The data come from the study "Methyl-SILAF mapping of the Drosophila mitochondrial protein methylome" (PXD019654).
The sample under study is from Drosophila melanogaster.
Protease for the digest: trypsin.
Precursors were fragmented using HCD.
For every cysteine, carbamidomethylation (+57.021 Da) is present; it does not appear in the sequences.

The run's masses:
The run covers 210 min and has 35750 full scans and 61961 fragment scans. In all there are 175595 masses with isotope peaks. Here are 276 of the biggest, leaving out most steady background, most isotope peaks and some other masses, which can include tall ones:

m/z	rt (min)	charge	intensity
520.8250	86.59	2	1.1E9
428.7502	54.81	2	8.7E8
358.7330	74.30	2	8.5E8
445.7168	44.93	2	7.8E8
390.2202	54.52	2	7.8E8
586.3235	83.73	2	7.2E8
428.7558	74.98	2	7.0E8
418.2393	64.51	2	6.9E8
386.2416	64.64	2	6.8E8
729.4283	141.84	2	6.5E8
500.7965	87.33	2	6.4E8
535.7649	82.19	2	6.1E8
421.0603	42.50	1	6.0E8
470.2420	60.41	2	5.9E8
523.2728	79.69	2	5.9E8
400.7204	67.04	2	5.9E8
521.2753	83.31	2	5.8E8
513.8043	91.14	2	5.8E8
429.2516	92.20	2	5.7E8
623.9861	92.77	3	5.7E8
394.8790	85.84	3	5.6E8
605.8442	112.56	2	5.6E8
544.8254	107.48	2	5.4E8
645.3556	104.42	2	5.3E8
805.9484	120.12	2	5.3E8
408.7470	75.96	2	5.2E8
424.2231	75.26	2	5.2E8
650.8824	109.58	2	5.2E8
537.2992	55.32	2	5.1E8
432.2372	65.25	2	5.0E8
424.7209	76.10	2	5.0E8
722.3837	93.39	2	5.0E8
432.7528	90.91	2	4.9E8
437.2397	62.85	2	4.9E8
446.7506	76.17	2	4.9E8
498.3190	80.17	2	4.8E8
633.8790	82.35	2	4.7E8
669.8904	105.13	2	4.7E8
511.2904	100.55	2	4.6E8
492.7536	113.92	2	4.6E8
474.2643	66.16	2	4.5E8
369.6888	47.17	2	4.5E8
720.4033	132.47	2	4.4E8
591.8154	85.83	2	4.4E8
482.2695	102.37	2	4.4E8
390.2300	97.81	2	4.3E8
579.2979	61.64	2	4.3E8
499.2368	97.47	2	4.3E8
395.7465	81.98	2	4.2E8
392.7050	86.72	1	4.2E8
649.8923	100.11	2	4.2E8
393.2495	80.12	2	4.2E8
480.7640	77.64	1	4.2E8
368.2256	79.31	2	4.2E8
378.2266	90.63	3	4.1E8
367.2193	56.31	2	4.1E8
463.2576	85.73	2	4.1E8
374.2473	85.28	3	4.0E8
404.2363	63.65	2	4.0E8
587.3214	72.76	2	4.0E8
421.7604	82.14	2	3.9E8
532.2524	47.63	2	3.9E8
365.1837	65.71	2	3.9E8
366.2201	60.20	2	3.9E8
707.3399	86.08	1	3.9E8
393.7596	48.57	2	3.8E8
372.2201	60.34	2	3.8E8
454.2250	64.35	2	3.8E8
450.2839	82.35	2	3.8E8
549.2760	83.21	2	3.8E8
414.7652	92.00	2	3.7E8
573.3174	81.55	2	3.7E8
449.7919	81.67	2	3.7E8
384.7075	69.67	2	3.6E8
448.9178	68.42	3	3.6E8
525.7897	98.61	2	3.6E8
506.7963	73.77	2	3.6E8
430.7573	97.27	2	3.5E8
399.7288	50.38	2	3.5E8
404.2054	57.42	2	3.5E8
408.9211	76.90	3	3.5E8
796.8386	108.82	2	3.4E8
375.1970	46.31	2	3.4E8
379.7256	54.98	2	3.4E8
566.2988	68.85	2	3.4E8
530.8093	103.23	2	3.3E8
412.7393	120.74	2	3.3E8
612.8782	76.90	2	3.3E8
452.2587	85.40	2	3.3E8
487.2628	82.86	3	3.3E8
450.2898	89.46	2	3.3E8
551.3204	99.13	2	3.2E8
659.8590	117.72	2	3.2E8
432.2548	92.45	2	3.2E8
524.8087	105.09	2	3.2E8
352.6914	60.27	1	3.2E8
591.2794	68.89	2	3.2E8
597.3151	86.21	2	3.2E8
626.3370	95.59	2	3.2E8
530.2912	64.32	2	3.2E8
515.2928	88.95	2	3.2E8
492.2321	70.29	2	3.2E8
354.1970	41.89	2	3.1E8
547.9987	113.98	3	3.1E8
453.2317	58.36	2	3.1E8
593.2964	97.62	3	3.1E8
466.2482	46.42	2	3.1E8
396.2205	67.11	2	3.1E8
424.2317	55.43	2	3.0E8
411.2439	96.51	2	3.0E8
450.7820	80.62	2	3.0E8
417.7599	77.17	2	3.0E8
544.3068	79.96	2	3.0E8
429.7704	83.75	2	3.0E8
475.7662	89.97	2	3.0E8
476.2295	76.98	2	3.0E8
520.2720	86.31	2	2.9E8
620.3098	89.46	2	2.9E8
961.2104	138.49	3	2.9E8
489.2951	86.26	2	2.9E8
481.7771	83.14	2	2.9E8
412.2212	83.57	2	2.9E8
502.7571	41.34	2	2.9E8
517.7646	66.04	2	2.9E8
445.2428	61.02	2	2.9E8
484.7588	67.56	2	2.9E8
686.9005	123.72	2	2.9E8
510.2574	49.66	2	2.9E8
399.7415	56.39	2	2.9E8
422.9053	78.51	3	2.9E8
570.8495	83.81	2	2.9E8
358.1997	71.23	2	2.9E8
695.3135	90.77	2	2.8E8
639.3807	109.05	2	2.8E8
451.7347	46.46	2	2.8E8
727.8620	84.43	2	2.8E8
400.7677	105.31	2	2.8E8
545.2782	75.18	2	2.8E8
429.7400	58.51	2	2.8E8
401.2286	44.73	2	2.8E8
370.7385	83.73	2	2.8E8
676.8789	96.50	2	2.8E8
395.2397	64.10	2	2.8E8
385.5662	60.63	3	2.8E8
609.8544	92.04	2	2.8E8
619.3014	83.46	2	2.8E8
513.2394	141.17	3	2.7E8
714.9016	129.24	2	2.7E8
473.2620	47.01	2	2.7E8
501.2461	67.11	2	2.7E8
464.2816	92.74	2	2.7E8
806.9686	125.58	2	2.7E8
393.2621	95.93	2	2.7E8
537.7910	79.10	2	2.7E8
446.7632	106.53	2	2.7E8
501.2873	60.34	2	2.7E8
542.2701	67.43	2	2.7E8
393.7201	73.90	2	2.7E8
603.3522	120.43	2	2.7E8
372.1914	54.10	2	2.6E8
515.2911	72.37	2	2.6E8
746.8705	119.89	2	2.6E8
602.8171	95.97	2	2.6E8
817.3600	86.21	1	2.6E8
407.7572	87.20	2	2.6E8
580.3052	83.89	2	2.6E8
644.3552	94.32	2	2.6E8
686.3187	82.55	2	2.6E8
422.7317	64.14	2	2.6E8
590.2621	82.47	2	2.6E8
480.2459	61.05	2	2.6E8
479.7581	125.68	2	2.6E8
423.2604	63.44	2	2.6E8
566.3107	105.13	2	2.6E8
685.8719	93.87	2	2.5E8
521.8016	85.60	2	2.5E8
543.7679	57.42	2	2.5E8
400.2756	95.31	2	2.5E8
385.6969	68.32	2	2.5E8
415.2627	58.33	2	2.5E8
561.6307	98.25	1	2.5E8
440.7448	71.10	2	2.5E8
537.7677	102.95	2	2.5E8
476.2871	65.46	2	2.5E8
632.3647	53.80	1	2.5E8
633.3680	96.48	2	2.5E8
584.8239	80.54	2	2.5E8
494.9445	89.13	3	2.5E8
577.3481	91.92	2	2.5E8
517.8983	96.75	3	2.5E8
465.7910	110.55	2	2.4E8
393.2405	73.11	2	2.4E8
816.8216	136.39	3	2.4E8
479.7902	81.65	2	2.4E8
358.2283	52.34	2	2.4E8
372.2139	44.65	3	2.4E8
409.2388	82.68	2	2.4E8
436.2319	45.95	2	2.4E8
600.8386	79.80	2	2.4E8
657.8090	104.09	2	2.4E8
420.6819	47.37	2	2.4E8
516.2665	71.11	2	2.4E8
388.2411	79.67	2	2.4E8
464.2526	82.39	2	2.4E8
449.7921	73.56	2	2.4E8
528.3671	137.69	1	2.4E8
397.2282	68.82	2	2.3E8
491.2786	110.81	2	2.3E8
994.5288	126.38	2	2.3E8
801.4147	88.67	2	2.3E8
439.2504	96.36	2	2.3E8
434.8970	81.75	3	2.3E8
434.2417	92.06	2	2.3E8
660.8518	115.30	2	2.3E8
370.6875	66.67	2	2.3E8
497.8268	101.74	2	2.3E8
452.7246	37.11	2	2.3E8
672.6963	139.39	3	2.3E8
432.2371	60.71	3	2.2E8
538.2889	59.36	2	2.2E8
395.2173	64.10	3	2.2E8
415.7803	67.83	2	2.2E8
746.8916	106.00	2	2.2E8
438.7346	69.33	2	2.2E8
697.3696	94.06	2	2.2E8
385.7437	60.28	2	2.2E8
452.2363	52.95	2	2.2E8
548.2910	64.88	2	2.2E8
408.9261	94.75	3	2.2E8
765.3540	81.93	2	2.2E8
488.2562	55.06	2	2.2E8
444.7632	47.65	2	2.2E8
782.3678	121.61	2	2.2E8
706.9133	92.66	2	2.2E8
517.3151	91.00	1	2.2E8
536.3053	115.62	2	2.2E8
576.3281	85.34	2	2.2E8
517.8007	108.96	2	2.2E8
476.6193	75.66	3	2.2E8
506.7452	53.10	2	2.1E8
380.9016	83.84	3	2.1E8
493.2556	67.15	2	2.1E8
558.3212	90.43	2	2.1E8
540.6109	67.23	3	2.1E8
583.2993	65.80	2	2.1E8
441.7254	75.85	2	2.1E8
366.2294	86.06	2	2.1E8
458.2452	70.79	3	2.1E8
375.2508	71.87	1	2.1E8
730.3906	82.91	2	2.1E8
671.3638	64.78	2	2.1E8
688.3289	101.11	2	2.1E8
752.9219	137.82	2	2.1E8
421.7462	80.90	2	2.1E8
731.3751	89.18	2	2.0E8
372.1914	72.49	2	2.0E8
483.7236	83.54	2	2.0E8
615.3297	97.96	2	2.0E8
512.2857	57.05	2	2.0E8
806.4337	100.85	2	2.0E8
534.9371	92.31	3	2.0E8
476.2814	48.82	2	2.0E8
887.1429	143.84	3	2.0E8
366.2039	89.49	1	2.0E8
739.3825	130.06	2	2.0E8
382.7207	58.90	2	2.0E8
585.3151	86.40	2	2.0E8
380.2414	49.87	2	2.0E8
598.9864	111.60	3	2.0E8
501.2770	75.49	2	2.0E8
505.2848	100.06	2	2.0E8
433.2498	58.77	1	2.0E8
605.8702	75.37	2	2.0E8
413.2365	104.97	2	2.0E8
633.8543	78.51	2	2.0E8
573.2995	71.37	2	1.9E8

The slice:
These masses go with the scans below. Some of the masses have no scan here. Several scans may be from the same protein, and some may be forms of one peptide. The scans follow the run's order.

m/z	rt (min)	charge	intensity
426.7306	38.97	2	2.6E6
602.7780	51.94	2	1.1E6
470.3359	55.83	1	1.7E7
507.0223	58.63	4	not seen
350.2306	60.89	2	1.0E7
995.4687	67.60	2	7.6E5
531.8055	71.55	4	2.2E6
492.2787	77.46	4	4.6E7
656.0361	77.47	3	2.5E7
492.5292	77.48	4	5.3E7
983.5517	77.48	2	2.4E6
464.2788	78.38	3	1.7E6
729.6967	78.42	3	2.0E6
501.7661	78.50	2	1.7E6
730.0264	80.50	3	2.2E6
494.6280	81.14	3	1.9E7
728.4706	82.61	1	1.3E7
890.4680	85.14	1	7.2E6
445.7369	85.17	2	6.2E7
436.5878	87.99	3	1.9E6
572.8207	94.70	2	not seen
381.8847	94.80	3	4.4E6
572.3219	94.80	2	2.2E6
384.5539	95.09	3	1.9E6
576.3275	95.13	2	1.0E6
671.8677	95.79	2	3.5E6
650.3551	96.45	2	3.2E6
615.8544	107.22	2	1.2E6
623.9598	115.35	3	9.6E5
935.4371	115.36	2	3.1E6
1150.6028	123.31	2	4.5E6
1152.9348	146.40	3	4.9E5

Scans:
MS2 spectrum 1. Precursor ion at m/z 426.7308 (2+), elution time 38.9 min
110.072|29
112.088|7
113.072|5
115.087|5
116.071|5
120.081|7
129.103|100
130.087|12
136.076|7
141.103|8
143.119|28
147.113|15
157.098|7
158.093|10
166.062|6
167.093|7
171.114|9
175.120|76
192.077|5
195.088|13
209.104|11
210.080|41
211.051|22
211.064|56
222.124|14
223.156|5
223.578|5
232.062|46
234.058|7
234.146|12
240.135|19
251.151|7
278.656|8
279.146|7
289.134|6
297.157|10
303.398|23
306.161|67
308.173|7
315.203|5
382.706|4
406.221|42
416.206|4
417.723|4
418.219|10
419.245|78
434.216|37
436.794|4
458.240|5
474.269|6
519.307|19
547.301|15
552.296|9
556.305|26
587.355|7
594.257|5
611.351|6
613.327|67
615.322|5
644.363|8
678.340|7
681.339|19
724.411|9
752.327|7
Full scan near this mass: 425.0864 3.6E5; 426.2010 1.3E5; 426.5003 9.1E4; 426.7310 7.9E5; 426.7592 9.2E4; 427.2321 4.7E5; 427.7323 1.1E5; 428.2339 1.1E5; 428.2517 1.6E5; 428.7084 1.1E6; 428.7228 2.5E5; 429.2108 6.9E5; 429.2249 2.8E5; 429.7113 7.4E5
Ranked matches:
- [Gln->pyro-Glu]-QKGHIMR 99%
Protein: NADH dehydrogenase [ubiquinone] 1 alpha subcomplex subunit 6 (ND-B14, Q7JZK1)
Matched peaks:
  419.245 y3
  175.120 y1
  613.327 y5
  306.161 y2
  406.221 a4
  434.216 b4
  110.072 immonium H
  556.305 y4
  519.307 a5
  240.135 b2
  547.301 b5
  222.124 b2-H2O
  195.088 int. GH
  297.157 b3
  158.093 y1-NH3
  418.219 prec-NH3++
  278.656 y4++
  251.151 int. HI
  167.093 int. GH-CO
  279.146 b3-H2O
  112.088 immonium R-NH3
  308.173 int. GHI
  678.340 b6
  289.134 y2-NH3
  223.156 int. HI-CO
  417.723 prec-H2O++
  416.206 b4-H2O

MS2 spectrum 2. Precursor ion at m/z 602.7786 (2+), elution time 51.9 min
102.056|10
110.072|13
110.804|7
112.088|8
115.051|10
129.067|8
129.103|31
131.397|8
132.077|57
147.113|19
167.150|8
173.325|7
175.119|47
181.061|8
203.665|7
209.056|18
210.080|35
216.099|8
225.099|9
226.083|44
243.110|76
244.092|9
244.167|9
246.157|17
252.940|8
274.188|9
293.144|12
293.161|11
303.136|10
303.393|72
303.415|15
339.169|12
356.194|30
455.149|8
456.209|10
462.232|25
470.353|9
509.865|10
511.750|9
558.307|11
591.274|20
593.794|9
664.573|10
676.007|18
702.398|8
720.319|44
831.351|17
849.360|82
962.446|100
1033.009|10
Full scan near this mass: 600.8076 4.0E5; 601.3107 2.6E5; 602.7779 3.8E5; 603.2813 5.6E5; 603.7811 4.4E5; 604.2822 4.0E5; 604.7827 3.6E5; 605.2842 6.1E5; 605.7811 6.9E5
Ranked matches:
- NQLEEESEAR 99%
Protein: Paramyosin, long form (Prm, P35415)
Matched peaks:
  962.446 y8
  849.360 y7
  243.110 b2
  175.119 y1
  226.083 b2-NH3
  720.319 y6
  356.194 b3
  462.232 y4
  591.274 y5
  831.351 y7-H2O
  246.157 y2
  339.169 b3-NH3
  102.056 immonium E
  225.099 b2-H2O
  112.088 immonium R-NH3

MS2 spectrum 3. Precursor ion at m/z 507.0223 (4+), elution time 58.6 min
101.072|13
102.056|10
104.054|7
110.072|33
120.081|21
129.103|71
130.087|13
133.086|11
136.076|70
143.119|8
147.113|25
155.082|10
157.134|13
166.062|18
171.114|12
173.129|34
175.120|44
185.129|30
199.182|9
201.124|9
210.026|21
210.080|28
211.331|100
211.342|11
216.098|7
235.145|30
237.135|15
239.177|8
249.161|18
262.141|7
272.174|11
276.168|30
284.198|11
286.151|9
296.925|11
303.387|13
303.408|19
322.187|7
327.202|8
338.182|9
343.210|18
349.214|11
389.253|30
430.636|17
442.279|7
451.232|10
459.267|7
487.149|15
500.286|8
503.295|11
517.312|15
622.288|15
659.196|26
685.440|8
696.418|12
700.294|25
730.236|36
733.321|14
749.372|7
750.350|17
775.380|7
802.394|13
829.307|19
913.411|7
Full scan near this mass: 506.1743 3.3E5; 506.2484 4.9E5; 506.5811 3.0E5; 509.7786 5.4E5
Ranked matches:
- TVHELDKVKDNNNQLTR via the M+1 peak 90%
Protein: Paramyosin, long form (Prm, P35415)
Matched peaks:
  175.120 y1
  173.129 a2
  110.072 immonium H
  276.168 y2
  389.253 y3
  517.312 y4
  101.072 immonium Q
  102.056 immonium E
  338.182 b3
  201.124 b2
  500.286 y4-NH3

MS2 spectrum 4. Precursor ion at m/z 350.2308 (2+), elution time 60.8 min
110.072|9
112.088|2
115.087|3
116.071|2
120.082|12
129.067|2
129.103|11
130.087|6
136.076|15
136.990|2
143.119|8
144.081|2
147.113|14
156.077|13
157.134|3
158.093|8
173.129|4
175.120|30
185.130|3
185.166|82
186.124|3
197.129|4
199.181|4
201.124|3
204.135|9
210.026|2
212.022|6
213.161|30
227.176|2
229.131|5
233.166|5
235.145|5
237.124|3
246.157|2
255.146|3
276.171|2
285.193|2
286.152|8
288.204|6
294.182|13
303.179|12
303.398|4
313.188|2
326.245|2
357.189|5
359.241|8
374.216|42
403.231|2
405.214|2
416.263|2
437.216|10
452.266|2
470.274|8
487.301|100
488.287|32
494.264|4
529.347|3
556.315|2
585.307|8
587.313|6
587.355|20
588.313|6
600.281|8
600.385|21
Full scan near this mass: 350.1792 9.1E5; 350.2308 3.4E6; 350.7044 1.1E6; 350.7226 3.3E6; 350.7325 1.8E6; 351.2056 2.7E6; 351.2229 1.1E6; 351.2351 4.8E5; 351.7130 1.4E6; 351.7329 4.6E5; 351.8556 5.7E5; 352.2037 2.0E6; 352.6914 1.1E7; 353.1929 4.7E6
Ranked matches:
- VLLAGAR 99%
Protein: Large ribosomal subunit protein bL21m (mRpL21, Q9VVX4)
Matched peaks:
  487.301 y5
  185.166 a2
  374.216 y4
  213.161 b2
  175.120 y1
  600.385 y6
  303.179 y3
  158.093 y1-NH3
  470.274 y5-NH3
  286.152 y3-NH3
  229.131 y2-NH3
  357.189 y4-NH3
  199.181 int. LL-CO
  185.130 int. LA
  157.134 int. LA-CO
  246.157 y2
  227.176 int. LL
  129.067 int. AG
  112.088 immonium R-NH3
  313.188 int. LAGA
  326.245 b3

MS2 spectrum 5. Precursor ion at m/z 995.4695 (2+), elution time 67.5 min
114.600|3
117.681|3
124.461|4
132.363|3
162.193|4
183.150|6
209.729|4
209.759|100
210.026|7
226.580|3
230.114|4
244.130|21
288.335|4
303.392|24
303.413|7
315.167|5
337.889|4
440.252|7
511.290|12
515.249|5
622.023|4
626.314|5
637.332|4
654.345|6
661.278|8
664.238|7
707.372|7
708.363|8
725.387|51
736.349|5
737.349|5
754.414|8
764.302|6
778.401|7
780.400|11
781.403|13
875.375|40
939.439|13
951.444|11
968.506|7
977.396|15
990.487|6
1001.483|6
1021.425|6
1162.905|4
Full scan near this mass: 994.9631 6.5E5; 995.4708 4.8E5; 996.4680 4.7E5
Ranked matches: none found

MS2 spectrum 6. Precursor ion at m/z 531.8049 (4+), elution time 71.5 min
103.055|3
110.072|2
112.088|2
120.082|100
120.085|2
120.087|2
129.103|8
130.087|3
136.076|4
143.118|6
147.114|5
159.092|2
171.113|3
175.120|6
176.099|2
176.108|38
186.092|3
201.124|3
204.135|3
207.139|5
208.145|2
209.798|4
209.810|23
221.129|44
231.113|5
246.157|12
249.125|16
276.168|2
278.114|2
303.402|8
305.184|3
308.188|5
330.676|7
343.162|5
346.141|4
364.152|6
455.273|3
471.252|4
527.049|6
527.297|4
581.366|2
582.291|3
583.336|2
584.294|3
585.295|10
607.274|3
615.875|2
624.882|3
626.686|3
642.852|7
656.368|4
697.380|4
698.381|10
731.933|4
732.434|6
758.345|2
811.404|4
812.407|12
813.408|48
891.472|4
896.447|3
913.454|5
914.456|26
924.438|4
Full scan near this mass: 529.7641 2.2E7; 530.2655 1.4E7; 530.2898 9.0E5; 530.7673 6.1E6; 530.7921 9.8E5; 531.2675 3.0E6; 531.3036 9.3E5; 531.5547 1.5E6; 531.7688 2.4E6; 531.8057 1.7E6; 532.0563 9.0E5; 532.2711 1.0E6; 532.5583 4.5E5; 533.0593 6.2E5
Ranked matches:
- RAVQQVRPILSVDREEAR via the M+2 peak 90%
Protein: NADH dehydrogenase [ubiquinone] 1 alpha subcomplex subunit 6 (ND-B14, Q7JZK1)
Matched peaks:
  246.157 y2
  330.676 y5++
  642.852 y11++
  175.120 y1
  527.049 prec-NH3++++
  732.434 b13++ iso1
  527.297 prec-NH3++++ iso1
  731.933 b13++
  624.882 b11++
  455.273 b4
  581.366 b10++
  583.336 b5
  758.345 y6-NH3
  112.088 immonium R-NH3
  615.875 b11-H2O++

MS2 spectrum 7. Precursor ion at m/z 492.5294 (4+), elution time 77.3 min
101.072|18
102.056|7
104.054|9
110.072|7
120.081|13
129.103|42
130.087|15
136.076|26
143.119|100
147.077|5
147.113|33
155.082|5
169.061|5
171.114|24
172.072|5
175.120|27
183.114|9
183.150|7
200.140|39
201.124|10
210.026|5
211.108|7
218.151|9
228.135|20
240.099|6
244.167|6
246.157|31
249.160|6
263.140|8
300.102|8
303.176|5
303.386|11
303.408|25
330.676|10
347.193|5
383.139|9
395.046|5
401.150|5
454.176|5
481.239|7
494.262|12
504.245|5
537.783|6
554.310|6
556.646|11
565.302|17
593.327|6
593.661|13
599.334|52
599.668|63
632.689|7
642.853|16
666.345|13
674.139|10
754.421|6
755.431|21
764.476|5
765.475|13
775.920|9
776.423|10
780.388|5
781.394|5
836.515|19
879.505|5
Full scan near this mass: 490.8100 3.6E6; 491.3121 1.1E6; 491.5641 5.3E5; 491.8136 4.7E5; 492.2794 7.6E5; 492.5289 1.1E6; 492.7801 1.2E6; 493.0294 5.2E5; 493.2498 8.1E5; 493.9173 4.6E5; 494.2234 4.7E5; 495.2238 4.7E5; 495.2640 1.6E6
Ranked matches:
- AVQQVRPILSVDREEAR via the M+1 peak 98%
Protein: NADH dehydrogenase [ubiquinone] 1 alpha subcomplex subunit 6 (ND-B14, Q7JZK1)
Matched peaks:
  143.119 a2
  599.668 y15+++ iso1
  599.334 y15+++
  246.157 y2
  175.120 y1
  171.114 b2
  101.072 immonium Q
  642.853 y11++
  556.646 y14+++
  330.676 y5++
  102.056 immonium E
  481.239 y8++
  537.783 y9++
  504.245 y4

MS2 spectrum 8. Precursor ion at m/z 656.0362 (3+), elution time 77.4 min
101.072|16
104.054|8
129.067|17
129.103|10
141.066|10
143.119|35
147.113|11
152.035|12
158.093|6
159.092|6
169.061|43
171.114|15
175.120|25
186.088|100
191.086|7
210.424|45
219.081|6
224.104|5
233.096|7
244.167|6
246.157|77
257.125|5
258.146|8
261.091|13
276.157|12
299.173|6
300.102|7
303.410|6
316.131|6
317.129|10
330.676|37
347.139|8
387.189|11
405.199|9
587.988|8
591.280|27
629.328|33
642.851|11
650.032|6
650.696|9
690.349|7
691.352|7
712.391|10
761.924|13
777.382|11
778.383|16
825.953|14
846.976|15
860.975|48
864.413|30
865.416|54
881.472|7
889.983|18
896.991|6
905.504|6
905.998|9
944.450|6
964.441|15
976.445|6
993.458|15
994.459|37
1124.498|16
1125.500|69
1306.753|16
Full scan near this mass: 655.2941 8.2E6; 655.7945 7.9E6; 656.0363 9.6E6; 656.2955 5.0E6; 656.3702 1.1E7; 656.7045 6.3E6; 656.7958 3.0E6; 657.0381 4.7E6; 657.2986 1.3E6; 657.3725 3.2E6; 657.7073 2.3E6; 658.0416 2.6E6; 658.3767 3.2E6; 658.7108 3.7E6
Ranked matches:
- AVQQVRPILSVDREEAR 90%
Protein: NADH dehydrogenase [ubiquinone] 1 alpha subcomplex subunit 6 (ND-B14, Q7JZK1)
Matched peaks:
  246.157 y2
  860.975 b15++
  330.676 y5++
  143.119 a2
  175.120 y1
  889.983 y15-NH3++
  101.072 immonium Q
  1306.753 b12
  171.114 b2
  825.953 y14-NH3++
  761.924 y13-NH3++
  642.851 y11++
  712.391 y12-NH3++
  158.093 y1-NH3
  650.032 prec-H2O+++
  299.173 b3
  944.450 y8-NH3
Probably mixed in: GQMESSVWEEK (2+), giving y1 147.113, b2 186.088, y2 276.157, b3 317.129, y3 405.199, y4 591.280, y5 690.349, y6 777.382, y7 864.413, y8 993.458, y9 1124.498

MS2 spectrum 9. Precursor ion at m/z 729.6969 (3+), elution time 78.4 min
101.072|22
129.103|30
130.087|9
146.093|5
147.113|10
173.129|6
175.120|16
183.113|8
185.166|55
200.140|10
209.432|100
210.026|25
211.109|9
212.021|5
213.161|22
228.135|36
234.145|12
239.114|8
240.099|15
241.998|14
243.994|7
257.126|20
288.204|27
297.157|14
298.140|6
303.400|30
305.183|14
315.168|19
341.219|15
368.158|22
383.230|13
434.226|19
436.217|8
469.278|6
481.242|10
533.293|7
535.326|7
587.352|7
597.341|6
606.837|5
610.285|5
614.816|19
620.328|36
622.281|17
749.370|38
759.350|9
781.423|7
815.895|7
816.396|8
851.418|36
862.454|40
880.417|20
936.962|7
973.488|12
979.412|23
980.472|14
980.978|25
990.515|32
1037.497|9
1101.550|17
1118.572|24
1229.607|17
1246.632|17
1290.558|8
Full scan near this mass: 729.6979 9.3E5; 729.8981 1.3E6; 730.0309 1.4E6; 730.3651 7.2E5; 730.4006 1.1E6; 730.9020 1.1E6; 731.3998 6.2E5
Ranked matches:
- INSIELARPVDGNGEGESSSR 99%
Protein: Large ribosomal subunit protein bL21m (mRpL21, Q9VVX4)
Matched peaks:
  228.135 b2
  980.978 y19++ iso1
  979.412 y10
  880.417 y17++
  315.168 b3
  622.281 y6
  175.120 y1
  297.157 b3-H2O
  980.472 y19++
  200.140 a2
  1037.497 y20++
  211.109 b2-NH3
  759.350 y15++
  436.217 y4
  1290.558 y13
  816.396 y16++ iso1
  936.962 y18++
  815.895 y16++
  298.140 b3-NH3

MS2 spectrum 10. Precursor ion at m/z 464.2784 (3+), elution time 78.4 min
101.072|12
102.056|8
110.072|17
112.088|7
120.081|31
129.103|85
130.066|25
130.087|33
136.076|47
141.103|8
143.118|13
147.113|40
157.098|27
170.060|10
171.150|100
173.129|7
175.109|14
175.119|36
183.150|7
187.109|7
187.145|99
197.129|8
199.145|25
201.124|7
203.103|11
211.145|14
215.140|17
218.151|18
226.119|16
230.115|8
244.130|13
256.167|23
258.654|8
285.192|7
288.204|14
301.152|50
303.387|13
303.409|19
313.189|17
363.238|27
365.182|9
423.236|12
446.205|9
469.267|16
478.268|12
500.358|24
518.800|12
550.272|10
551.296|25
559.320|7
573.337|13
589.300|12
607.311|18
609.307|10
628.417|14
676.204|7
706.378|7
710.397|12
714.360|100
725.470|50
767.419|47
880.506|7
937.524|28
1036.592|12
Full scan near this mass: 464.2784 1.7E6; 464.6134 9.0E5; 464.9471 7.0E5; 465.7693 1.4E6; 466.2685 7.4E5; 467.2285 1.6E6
Ranked matches:
- VVGVVGIGHANGIAK 99%
Protein: RE12073p (Trabd, Q9VG01)
Matched peaks:
  171.150 a2
  129.103 y1-H2O
  767.419 y8
  147.113 y1
  130.087 y1-NH3
  937.524 y10
  199.145 b2
  256.167 b3
  218.151 y2
  313.189 int. GVVG
  110.072 immonium H
  469.267 y10++
  573.337 y6
  710.397 y7
  1036.592 y11
  518.800 y11++
  201.124 y2-NH3
  880.506 y9
Probably mixed in: TLYQTFR (2+), giving y1 175.119, b2 215.140, y3 423.236, y4 551.296, b5 607.311, y5 714.360

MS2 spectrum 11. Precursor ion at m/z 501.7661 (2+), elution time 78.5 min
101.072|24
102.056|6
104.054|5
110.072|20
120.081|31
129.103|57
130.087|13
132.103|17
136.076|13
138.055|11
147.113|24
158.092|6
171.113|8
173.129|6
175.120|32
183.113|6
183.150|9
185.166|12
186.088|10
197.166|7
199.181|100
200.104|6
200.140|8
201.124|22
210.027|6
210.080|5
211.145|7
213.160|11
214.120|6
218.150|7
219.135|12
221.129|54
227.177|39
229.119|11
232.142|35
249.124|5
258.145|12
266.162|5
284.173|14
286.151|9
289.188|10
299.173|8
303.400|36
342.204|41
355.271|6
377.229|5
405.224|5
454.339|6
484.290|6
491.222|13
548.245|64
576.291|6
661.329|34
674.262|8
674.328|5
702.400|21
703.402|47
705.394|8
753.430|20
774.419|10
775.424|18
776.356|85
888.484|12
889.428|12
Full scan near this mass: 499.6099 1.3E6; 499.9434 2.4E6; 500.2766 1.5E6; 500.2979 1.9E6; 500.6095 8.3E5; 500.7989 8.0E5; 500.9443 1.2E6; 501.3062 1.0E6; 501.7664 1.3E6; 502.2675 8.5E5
Ranked matches:
- LLDIGSGDGR 99%
Protein: ATP synthase subunit C lysine N-methyltransferase (mat1, Q9VDC8)
Matched peaks:
  199.181 a2
  776.356 y8
  548.245 y6
  342.204 b3
  227.177 b2
  232.142 y2
  661.329 y7
  175.120 y1
  491.222 y5
  258.145 int. IGS
  158.092 y1-NH3

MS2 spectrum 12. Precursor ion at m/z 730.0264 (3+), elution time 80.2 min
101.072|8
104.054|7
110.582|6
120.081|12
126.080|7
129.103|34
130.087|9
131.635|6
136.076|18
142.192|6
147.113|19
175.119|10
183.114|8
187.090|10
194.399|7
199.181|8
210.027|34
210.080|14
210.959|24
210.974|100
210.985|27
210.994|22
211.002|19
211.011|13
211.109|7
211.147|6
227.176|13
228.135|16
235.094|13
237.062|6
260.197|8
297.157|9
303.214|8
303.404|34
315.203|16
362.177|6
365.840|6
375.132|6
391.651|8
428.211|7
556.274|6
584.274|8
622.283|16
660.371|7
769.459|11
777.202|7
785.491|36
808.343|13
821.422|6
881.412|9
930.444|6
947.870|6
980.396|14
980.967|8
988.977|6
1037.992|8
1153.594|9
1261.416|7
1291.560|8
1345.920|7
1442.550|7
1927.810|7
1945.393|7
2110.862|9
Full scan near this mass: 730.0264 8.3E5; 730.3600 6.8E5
Relative to scan 9, the neutral mass is about 0.99 Da heavier. Recurring here: scan 9's b2, y1 and y6. Shifted by that mass, divided by the ion's charge: scan 9's y10 to 980.396, y13 to 1291.560, y19++ to 980.967, y20++ to 1037.992.
Ranked matches:
- INSIELARPVDGN[Deamidated]GEGESSSR 90%
Protein: Large ribosomal subunit protein bL21m (mRpL21, Q9VVX4)
Matched peaks:
  622.283 y6
  228.135 b2
  980.396 y10
  808.343 y8
  175.119 y1
  297.157 b3-H2O
  980.967 y19++
  1291.560 y13
  1037.992 y20++
  211.109 b2-NH3

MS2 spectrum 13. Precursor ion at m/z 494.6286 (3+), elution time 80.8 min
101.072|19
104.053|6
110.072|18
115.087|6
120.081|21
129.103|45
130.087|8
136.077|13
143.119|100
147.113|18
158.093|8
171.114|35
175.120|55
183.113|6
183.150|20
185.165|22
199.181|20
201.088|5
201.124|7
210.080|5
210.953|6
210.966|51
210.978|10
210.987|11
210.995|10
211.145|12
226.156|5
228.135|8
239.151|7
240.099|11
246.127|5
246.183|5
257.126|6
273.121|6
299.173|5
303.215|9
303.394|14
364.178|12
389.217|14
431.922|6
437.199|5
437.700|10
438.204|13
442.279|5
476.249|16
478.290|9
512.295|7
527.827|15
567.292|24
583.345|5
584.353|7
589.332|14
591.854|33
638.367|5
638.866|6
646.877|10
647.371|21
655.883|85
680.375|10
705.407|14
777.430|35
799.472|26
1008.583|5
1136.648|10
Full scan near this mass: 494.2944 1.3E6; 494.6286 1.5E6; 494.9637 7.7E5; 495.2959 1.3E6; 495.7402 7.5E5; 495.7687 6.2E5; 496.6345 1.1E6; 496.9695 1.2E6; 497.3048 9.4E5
Ranked matches:
- AVQQVRPILSVDR via the M+1 peak 99%
Protein: NADH dehydrogenase [ubiquinone] 1 alpha subcomplex subunit 6 (ND-B14, Q7JZK1)
Matched peaks:
  143.119 a2
  655.883 y11++
  175.120 y1
  171.114 b2
  591.854 y10++
  799.472 y7
  647.371 y11-NH3++
  183.150 int. PI-CO
  101.072 immonium Q
  476.249 y4
  527.827 y9++
  589.332 y5
  389.217 y3
  211.145 int. PI
  646.877 y11-H2O++
  478.290 y8++
  158.093 y1-NH3
  228.135 int. VQ
  512.295 int. QQVR
  201.124 int. LS
  273.121 y2-NH3
  183.113 int. LS-H2O
  257.126 int. QQ
  299.173 b3
  583.345 y10-NH3++

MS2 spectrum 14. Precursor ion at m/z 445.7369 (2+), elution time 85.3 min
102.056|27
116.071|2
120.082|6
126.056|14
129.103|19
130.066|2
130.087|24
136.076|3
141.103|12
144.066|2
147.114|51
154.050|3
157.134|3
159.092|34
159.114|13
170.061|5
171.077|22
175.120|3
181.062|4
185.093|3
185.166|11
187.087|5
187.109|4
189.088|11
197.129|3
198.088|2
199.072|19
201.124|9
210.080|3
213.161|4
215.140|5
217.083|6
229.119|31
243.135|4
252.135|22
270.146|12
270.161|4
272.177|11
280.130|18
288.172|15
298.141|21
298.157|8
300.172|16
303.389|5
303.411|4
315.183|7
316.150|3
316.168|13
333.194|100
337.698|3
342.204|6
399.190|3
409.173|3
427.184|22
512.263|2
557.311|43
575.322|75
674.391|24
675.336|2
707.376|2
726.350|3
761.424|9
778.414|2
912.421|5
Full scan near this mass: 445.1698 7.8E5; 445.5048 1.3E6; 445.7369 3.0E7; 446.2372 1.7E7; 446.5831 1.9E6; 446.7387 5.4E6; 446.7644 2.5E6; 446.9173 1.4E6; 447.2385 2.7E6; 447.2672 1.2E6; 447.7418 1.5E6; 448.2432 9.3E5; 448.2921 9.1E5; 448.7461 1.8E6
Ranked matches:
- ESVEIWK 95%
Protein: NADH dehydrogenase [ubiquinone] 1 alpha subcomplex subunit 6 (ND-B14, Q7JZK1)
Matched peaks:
  333.194 y2
  575.322 y4
  147.114 y1
  557.311 y4-H2O
  159.092 immonium W
  229.119 int. VE
  102.056 a1
  130.087 y1-NH3
  674.391 y5
  427.184 b4-H2O
  298.141 b3-H2O
  199.072 b2-H2O
  129.103 y1-H2O
  300.172 int. IW
  159.114 int. SV-CO
  316.168 y2-NH3
  189.088 a2
  272.177 int. IW-CO
  761.424 y6
  201.124 int. VE-CO
  315.183 y2-H2O
  217.083 b2
  342.204 int. VEI
  215.140 int. EI-CO
  187.109 int. SV
  243.135 int. EI
  726.350 b6-H2O
  316.150 b3
  337.698 y5++

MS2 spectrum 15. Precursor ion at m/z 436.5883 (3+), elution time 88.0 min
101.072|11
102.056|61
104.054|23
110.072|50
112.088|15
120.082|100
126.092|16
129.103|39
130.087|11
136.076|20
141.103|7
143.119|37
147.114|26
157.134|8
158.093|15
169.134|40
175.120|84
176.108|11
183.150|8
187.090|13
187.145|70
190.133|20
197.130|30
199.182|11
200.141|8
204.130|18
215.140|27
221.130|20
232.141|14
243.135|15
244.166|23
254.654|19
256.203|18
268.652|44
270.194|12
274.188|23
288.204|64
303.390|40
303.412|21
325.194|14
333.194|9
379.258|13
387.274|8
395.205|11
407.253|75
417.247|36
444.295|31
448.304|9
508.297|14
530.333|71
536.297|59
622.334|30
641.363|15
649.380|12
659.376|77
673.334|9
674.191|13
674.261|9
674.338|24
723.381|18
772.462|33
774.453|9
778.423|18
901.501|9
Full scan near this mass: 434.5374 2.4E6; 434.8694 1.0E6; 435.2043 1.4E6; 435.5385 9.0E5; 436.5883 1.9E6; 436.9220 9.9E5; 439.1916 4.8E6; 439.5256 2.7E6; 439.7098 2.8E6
Ranked matches:
- RLHELELELR 99%
Protein: Paramyosin, long form (Prm, P35415)
Matched peaks:
  175.120 y1
  659.376 y5
  407.253 b3
  530.333 y4
  288.204 y2
  102.056 immonium E
  536.297 b4
  110.072 immonium H
  268.652 b4++
  417.247 y3
  772.462 y6
  215.140 int. EL-CO
  204.130 b3++
  778.423 b6
  158.093 y1-NH3
  243.135 int. EL
  641.363 y5-H2O
  112.088 immonium R-NH3
  325.194 b5++
  379.258 a3
  649.380 b5
  270.194 b2
  901.501 y7

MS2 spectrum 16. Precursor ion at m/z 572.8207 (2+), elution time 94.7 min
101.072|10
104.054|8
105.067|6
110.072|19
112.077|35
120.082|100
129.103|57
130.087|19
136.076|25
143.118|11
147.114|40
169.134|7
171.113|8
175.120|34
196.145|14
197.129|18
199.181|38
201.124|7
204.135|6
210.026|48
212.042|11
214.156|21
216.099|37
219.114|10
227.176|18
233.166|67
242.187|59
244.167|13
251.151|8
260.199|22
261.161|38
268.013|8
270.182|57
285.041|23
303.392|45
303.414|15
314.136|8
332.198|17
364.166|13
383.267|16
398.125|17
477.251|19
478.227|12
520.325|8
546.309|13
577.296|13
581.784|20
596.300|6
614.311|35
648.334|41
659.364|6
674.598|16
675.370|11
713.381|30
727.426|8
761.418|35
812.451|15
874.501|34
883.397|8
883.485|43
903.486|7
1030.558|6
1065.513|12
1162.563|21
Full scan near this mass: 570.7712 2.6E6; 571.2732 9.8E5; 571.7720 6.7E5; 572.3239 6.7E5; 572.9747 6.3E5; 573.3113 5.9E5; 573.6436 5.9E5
Ranked matches:
- LFAVVHLCGK via the M+1 peak 90%
Protein: Large ribosomal subunit protein bL21m (mRpL21, Q9VVX4)
Matched peaks:
  120.082 immonium F
  233.166 a2
  129.103 y1-H2O
  270.182 int. AVV
  883.485 y8
  147.114 y1
  261.161 b2
  614.311 y5
  713.381 y6
  477.251 y4
  110.072 immonium H
  130.087 y1-NH3
  332.198 b3
  812.451 y7
  364.166 y3
  1030.558 y9
  204.135 y2

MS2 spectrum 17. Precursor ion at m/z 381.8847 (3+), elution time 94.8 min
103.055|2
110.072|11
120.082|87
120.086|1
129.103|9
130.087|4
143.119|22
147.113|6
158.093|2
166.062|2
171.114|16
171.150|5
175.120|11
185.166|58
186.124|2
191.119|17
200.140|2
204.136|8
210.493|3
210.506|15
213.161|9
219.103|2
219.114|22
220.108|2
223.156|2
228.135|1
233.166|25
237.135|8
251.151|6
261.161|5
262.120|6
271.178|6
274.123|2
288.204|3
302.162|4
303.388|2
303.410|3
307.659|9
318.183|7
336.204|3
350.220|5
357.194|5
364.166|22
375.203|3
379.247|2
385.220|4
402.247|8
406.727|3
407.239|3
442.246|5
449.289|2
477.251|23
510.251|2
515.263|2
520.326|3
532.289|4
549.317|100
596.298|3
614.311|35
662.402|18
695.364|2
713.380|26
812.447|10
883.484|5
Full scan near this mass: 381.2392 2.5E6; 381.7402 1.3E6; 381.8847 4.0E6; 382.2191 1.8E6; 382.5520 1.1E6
Ranked matches:
- LFAVVHLCGK 99%
Protein: Large ribosomal subunit protein bL21m (mRpL21, Q9VVX4)
Matched peaks:
  120.082 immonium F
  614.311 y5
  713.380 y6
  233.166 a2
  477.251 y4
  219.114 int. FA
  143.119 int. AV-CO
  364.166 y3
  191.119 int. FA-CO
  171.114 int. AV
  110.072 immonium H
  812.447 y7
  129.103 y1-H2O
  307.659 y5++
  204.136 y2
  237.135 int. VH
  318.183 int. FAV
  251.151 int. HL
  147.113 y1
  357.194 y6++
  442.246 y8++
  261.161 b2
  883.484 y8
  350.220 int. VHL
  130.087 y1-NH3
  336.204 int. VVH
  406.727 y7++
  407.239 int. AVVH
  186.124 y2-H2O
  510.251 int. VHLC
  223.156 int. HL-CO
  449.289 int. VVHL
  274.123 int. LC

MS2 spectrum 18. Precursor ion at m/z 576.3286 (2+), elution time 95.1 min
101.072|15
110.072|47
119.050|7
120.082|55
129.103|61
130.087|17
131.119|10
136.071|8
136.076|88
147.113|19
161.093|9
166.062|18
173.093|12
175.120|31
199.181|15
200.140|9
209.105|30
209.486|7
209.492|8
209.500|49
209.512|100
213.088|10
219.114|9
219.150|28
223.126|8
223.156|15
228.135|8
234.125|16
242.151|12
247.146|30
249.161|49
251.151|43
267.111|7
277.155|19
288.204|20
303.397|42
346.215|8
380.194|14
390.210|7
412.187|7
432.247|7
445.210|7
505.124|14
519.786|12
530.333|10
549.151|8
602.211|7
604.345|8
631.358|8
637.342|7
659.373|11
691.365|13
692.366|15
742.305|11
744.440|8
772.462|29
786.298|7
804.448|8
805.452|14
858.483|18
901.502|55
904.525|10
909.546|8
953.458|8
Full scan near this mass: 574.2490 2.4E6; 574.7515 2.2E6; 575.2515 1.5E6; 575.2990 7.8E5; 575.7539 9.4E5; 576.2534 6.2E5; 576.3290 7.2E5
Against scan 15, the neutral mass is about 156.10 Da lighter. The peaks in common include that scan's y1, y2, y4, y5, y6 and y7. Moved by the same mass, divided by the ion's charge: scan 15's b3 to 251.151 (b2 here), b4 to 380.194 (b3 here), b5++ to 247.146 (b4++ here).
Ranked matches:
- LHELELELR 95%
Protein: Paramyosin, long form (Prm, P35415)
Matched peaks:
  901.502 y7
  110.072 immonium H
  251.151 b2
  175.120 y1
  247.146 b4++
  772.462 y6
  288.204 y2
  223.156 a2
  380.194 b3
  519.786 y8++
  659.373 y5
  530.333 y4

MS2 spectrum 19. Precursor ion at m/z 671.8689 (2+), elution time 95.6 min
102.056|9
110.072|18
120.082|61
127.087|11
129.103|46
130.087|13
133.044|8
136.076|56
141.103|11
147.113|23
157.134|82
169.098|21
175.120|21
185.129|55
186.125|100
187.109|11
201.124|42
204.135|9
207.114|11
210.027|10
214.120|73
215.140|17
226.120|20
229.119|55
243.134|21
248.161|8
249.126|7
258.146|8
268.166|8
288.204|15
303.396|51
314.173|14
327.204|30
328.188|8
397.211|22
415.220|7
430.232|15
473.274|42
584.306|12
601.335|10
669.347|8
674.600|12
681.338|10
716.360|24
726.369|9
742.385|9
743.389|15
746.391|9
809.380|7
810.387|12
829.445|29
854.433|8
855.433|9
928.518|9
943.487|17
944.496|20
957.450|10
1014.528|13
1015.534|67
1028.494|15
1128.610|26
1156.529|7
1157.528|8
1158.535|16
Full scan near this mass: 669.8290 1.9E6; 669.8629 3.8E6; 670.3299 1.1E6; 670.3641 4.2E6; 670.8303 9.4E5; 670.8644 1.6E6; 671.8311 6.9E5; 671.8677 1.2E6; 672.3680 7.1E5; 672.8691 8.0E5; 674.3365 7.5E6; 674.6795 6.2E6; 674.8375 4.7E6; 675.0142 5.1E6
Ranked matches:
- DLVSVIDQPQTK 99%
Protein: RE12073p (Trabd, Q9VG01)
Matched peaks:
  229.119 b2
  129.103 y1-H2O
  473.274 y4
  201.124 a2
  829.445 y7
  716.360 y6
  147.113 y1
  397.211 b4-H2O
  130.087 y1-NH3
  584.306 y5-NH3
  601.335 y5
  928.518 y8
  328.188 b3
  248.161 y2
  415.220 b4

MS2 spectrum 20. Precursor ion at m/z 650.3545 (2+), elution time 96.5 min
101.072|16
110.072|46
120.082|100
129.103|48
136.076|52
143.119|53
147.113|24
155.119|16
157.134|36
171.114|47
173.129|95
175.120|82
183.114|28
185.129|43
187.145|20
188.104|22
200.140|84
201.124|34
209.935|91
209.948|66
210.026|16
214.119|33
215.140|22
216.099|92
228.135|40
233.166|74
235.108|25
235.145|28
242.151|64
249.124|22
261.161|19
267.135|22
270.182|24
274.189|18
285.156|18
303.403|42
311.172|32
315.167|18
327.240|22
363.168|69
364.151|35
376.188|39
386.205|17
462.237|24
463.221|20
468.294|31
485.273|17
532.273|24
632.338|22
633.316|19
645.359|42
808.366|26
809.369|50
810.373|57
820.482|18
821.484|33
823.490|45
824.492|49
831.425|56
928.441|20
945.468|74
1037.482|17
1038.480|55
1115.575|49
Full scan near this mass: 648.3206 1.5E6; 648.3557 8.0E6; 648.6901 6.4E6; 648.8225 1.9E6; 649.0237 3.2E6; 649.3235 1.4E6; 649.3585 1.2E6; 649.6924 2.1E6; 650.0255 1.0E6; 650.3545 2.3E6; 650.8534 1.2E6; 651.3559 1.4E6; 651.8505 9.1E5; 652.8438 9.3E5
Ranked matches:
- LAGLNGELEEVR 99%
Protein: Paramyosin, long form (Prm, P35415)
Matched peaks:
  175.120 y1
  945.468 y8
  242.151 b3
  831.425 y7
  1115.575 y10
  185.129 b2
  645.359 y5
  157.134 a2
  532.273 y4
  928.441 y8-NH3
  285.156 int. GLN
  274.189 y2
  386.205 y3-NH3

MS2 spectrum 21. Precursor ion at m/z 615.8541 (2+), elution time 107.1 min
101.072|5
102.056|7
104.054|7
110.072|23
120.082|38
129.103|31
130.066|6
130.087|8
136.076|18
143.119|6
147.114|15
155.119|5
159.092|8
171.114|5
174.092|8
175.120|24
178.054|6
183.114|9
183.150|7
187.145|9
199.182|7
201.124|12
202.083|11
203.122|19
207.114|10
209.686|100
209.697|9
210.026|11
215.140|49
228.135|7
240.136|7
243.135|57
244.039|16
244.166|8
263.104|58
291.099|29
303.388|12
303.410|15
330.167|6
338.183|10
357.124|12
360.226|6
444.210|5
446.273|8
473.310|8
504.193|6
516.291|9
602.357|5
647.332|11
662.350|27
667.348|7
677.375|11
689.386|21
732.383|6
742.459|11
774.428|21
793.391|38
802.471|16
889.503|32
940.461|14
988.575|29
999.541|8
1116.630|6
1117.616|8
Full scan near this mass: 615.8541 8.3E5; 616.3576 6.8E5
Ranked matches:
- LEVSISELNVK 99%
Protein: Paramyosin, long form (Prm, P35415)
Matched peaks:
  243.135 b2
  215.140 a2
  889.503 y8
  129.103 y1-H2O
  988.575 y9
  689.386 y6
  802.471 y7
  147.114 y1
  473.310 y4
  1117.616 y10
  130.087 y1-NH3
  102.056 immonium E
  360.226 y3
  330.167 int. ISE
  444.210 int. SELN
  602.357 y5

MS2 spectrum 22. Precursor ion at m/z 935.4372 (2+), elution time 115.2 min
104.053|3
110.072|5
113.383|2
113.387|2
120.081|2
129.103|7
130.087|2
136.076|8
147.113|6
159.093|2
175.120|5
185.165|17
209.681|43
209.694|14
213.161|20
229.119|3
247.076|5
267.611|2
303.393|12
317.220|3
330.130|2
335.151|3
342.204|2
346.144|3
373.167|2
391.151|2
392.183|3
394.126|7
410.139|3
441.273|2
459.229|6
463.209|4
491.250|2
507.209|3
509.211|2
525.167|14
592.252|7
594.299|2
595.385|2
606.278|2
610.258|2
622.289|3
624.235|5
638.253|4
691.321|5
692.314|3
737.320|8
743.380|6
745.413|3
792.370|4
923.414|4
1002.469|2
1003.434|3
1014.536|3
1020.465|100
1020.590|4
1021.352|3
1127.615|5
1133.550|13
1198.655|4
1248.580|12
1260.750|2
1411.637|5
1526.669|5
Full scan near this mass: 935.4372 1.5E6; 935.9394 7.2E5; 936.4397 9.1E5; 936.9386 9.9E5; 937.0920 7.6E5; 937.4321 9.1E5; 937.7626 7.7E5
Ranked matches:
- IVMDYDIPMTVEQCR 99%
Protein: NADH dehydrogenase [ubiquinone] 1 alpha subcomplex subunit 6 (ND-B14, Q7JZK1)
Matched peaks:
  1020.465 y8
  213.161 b2
  185.165 a2
  525.167 int. MDYD
  1133.550 y9
  1248.580 y10
  737.320 b6
  136.076 immonium Y
  394.126 int. DYD
  592.252 y4
  459.229 b4
  175.120 y1
  247.076 int. MD
  691.321 y5
  1526.669 y12
  1411.637 y11
  923.414 y7
  463.209 y3
  792.370 y6
  410.139 int. MDY
  346.144 int. VMD
  507.209 int. DYDI
  229.119 int. DI
  622.289 b5
  104.053 immonium M
  335.151 y2
  1003.434 y8-NH3
  392.183 int. YDI
  509.211 int. VMDY
  594.299 a5

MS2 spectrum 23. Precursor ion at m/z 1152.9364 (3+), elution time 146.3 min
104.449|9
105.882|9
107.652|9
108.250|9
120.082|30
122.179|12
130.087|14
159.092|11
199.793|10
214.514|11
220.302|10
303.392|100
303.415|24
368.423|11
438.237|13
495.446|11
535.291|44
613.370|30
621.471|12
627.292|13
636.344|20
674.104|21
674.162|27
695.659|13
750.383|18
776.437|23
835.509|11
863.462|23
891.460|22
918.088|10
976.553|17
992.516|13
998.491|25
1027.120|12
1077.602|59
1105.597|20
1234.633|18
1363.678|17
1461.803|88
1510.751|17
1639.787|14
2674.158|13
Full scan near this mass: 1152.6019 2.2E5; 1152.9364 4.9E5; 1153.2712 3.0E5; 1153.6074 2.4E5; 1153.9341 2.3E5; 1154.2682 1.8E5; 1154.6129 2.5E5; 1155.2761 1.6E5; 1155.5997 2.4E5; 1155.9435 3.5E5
Ranked matches:
- REITIYDTIEEFEQNLPSTVTLLNTPFGSK via the M+1 peak 80%
- REITIYDTIEEFEQN[Deamidated]LPSTVTLLNTPFGSK 15%
- REITIYDTIEEFEQ[Deamidated]NLPSTVTLLNTPFGSK 5%
The 1 Da shift has two readings: isotope or deamidation.
Protein: RE12073p (Trabd, Q9VG01)
Matched peaks, taking the likeliest candidate:
  1461.803 y14
  1077.602 y10
  535.291 y5
  613.370 b5
  120.082 immonium F
  776.437 b6
  863.462 y8
  891.460 b7
  1105.597 b9
  636.344 y6
  1234.633 b10
  750.383 y7
  1363.678 b11
  976.553 y9
  1510.751 b12
  1639.787 b13
  130.087 y1-NH3
  438.237 y4
  992.516 b8

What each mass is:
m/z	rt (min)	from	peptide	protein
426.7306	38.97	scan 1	[Gln->pyro-Glu]-QKGHIMR	ND-B14
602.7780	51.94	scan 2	NQLEEESEAR	Prm
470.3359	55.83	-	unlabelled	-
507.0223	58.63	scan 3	TVHELDKVKDNNNQLTR via the M+1 peak	Prm
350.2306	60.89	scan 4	VLLAGAR	mRpL21
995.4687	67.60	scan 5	unlabelled	-
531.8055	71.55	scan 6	RAVQQVRPILSVDREEAR via the M+2 peak	ND-B14
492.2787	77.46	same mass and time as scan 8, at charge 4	AVQQVRPILSVDREEAR	ND-B14
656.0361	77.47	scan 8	AVQQVRPILSVDREEAR	ND-B14
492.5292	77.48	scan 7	AVQQVRPILSVDREEAR via the M+1 peak	ND-B14
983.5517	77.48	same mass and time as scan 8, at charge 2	AVQQVRPILSVDREEAR	ND-B14
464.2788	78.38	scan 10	VVGVVGIGHANGIAK	Trabd
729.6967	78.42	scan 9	INSIELARPVDGNGEGESSSR	mRpL21
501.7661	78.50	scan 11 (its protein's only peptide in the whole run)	LLDIGSGDGR	mat1 (rests on one peptide)
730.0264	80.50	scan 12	INSIELARPVDGN[Deamidated]GEGESSSR	mRpL21
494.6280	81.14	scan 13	AVQQVRPILSVDR via the M+1 peak	ND-B14
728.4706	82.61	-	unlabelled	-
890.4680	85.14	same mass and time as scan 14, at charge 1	ESVEIWK	ND-B14
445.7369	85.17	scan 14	ESVEIWK	ND-B14
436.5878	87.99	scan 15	RLHELELELR	Prm
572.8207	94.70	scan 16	LFAVVHLCGK via the M+1 peak	mRpL21
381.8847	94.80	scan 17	LFAVVHLCGK	mRpL21
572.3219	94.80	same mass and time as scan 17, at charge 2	LFAVVHLCGK	mRpL21
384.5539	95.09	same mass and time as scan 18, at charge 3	LHELELELR	Prm
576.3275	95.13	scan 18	LHELELELR	Prm
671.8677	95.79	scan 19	DLVSVIDQPQTK	Trabd
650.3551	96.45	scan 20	LAGLNGELEEVR	Prm
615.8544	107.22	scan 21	LEVSISELNVK	Prm
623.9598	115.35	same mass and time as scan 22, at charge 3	IVMDYDIPMTVEQCR	ND-B14
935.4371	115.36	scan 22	IVMDYDIPMTVEQCR	ND-B14
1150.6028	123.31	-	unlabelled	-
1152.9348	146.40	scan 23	REITIYDTIEEFEQNLPSTVTLLNTPFGSK via the M+1 peak (uncertain)	Trabd

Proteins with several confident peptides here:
- Scans 1, 6, 7, 8, 13, 14 and 22: 6 peptides of NADH dehydrogenase [ubiquinone] 1 alpha subcomplex subunit 6 (ND-B14, Q7JZK1). These scans cover residues 9-26, 43-57 and 89-102 of its 124 residues.
- Scans 2, 3, 15, 18, 20 and 21: 6 peptides of Paramyosin, long form (Prm, P35415). These scans cover residues 181-191, 274-283, 413-429, 451-460 and 608-619 of its 879 residues.
- Scans 4, 9, 12, 16 and 17: 3 peptides of Large ribosomal subunit protein bL21m (mRpL21, Q9VVX4). These scans cover residues 78-87, 116-122 and 178-198 of its 201 residues.
- Scans 10, 19 and 23: 3 peptides of RE12073p (Trabd, Q9VG01). These scans cover residues 211-252 and 464-478 of its 532 residues.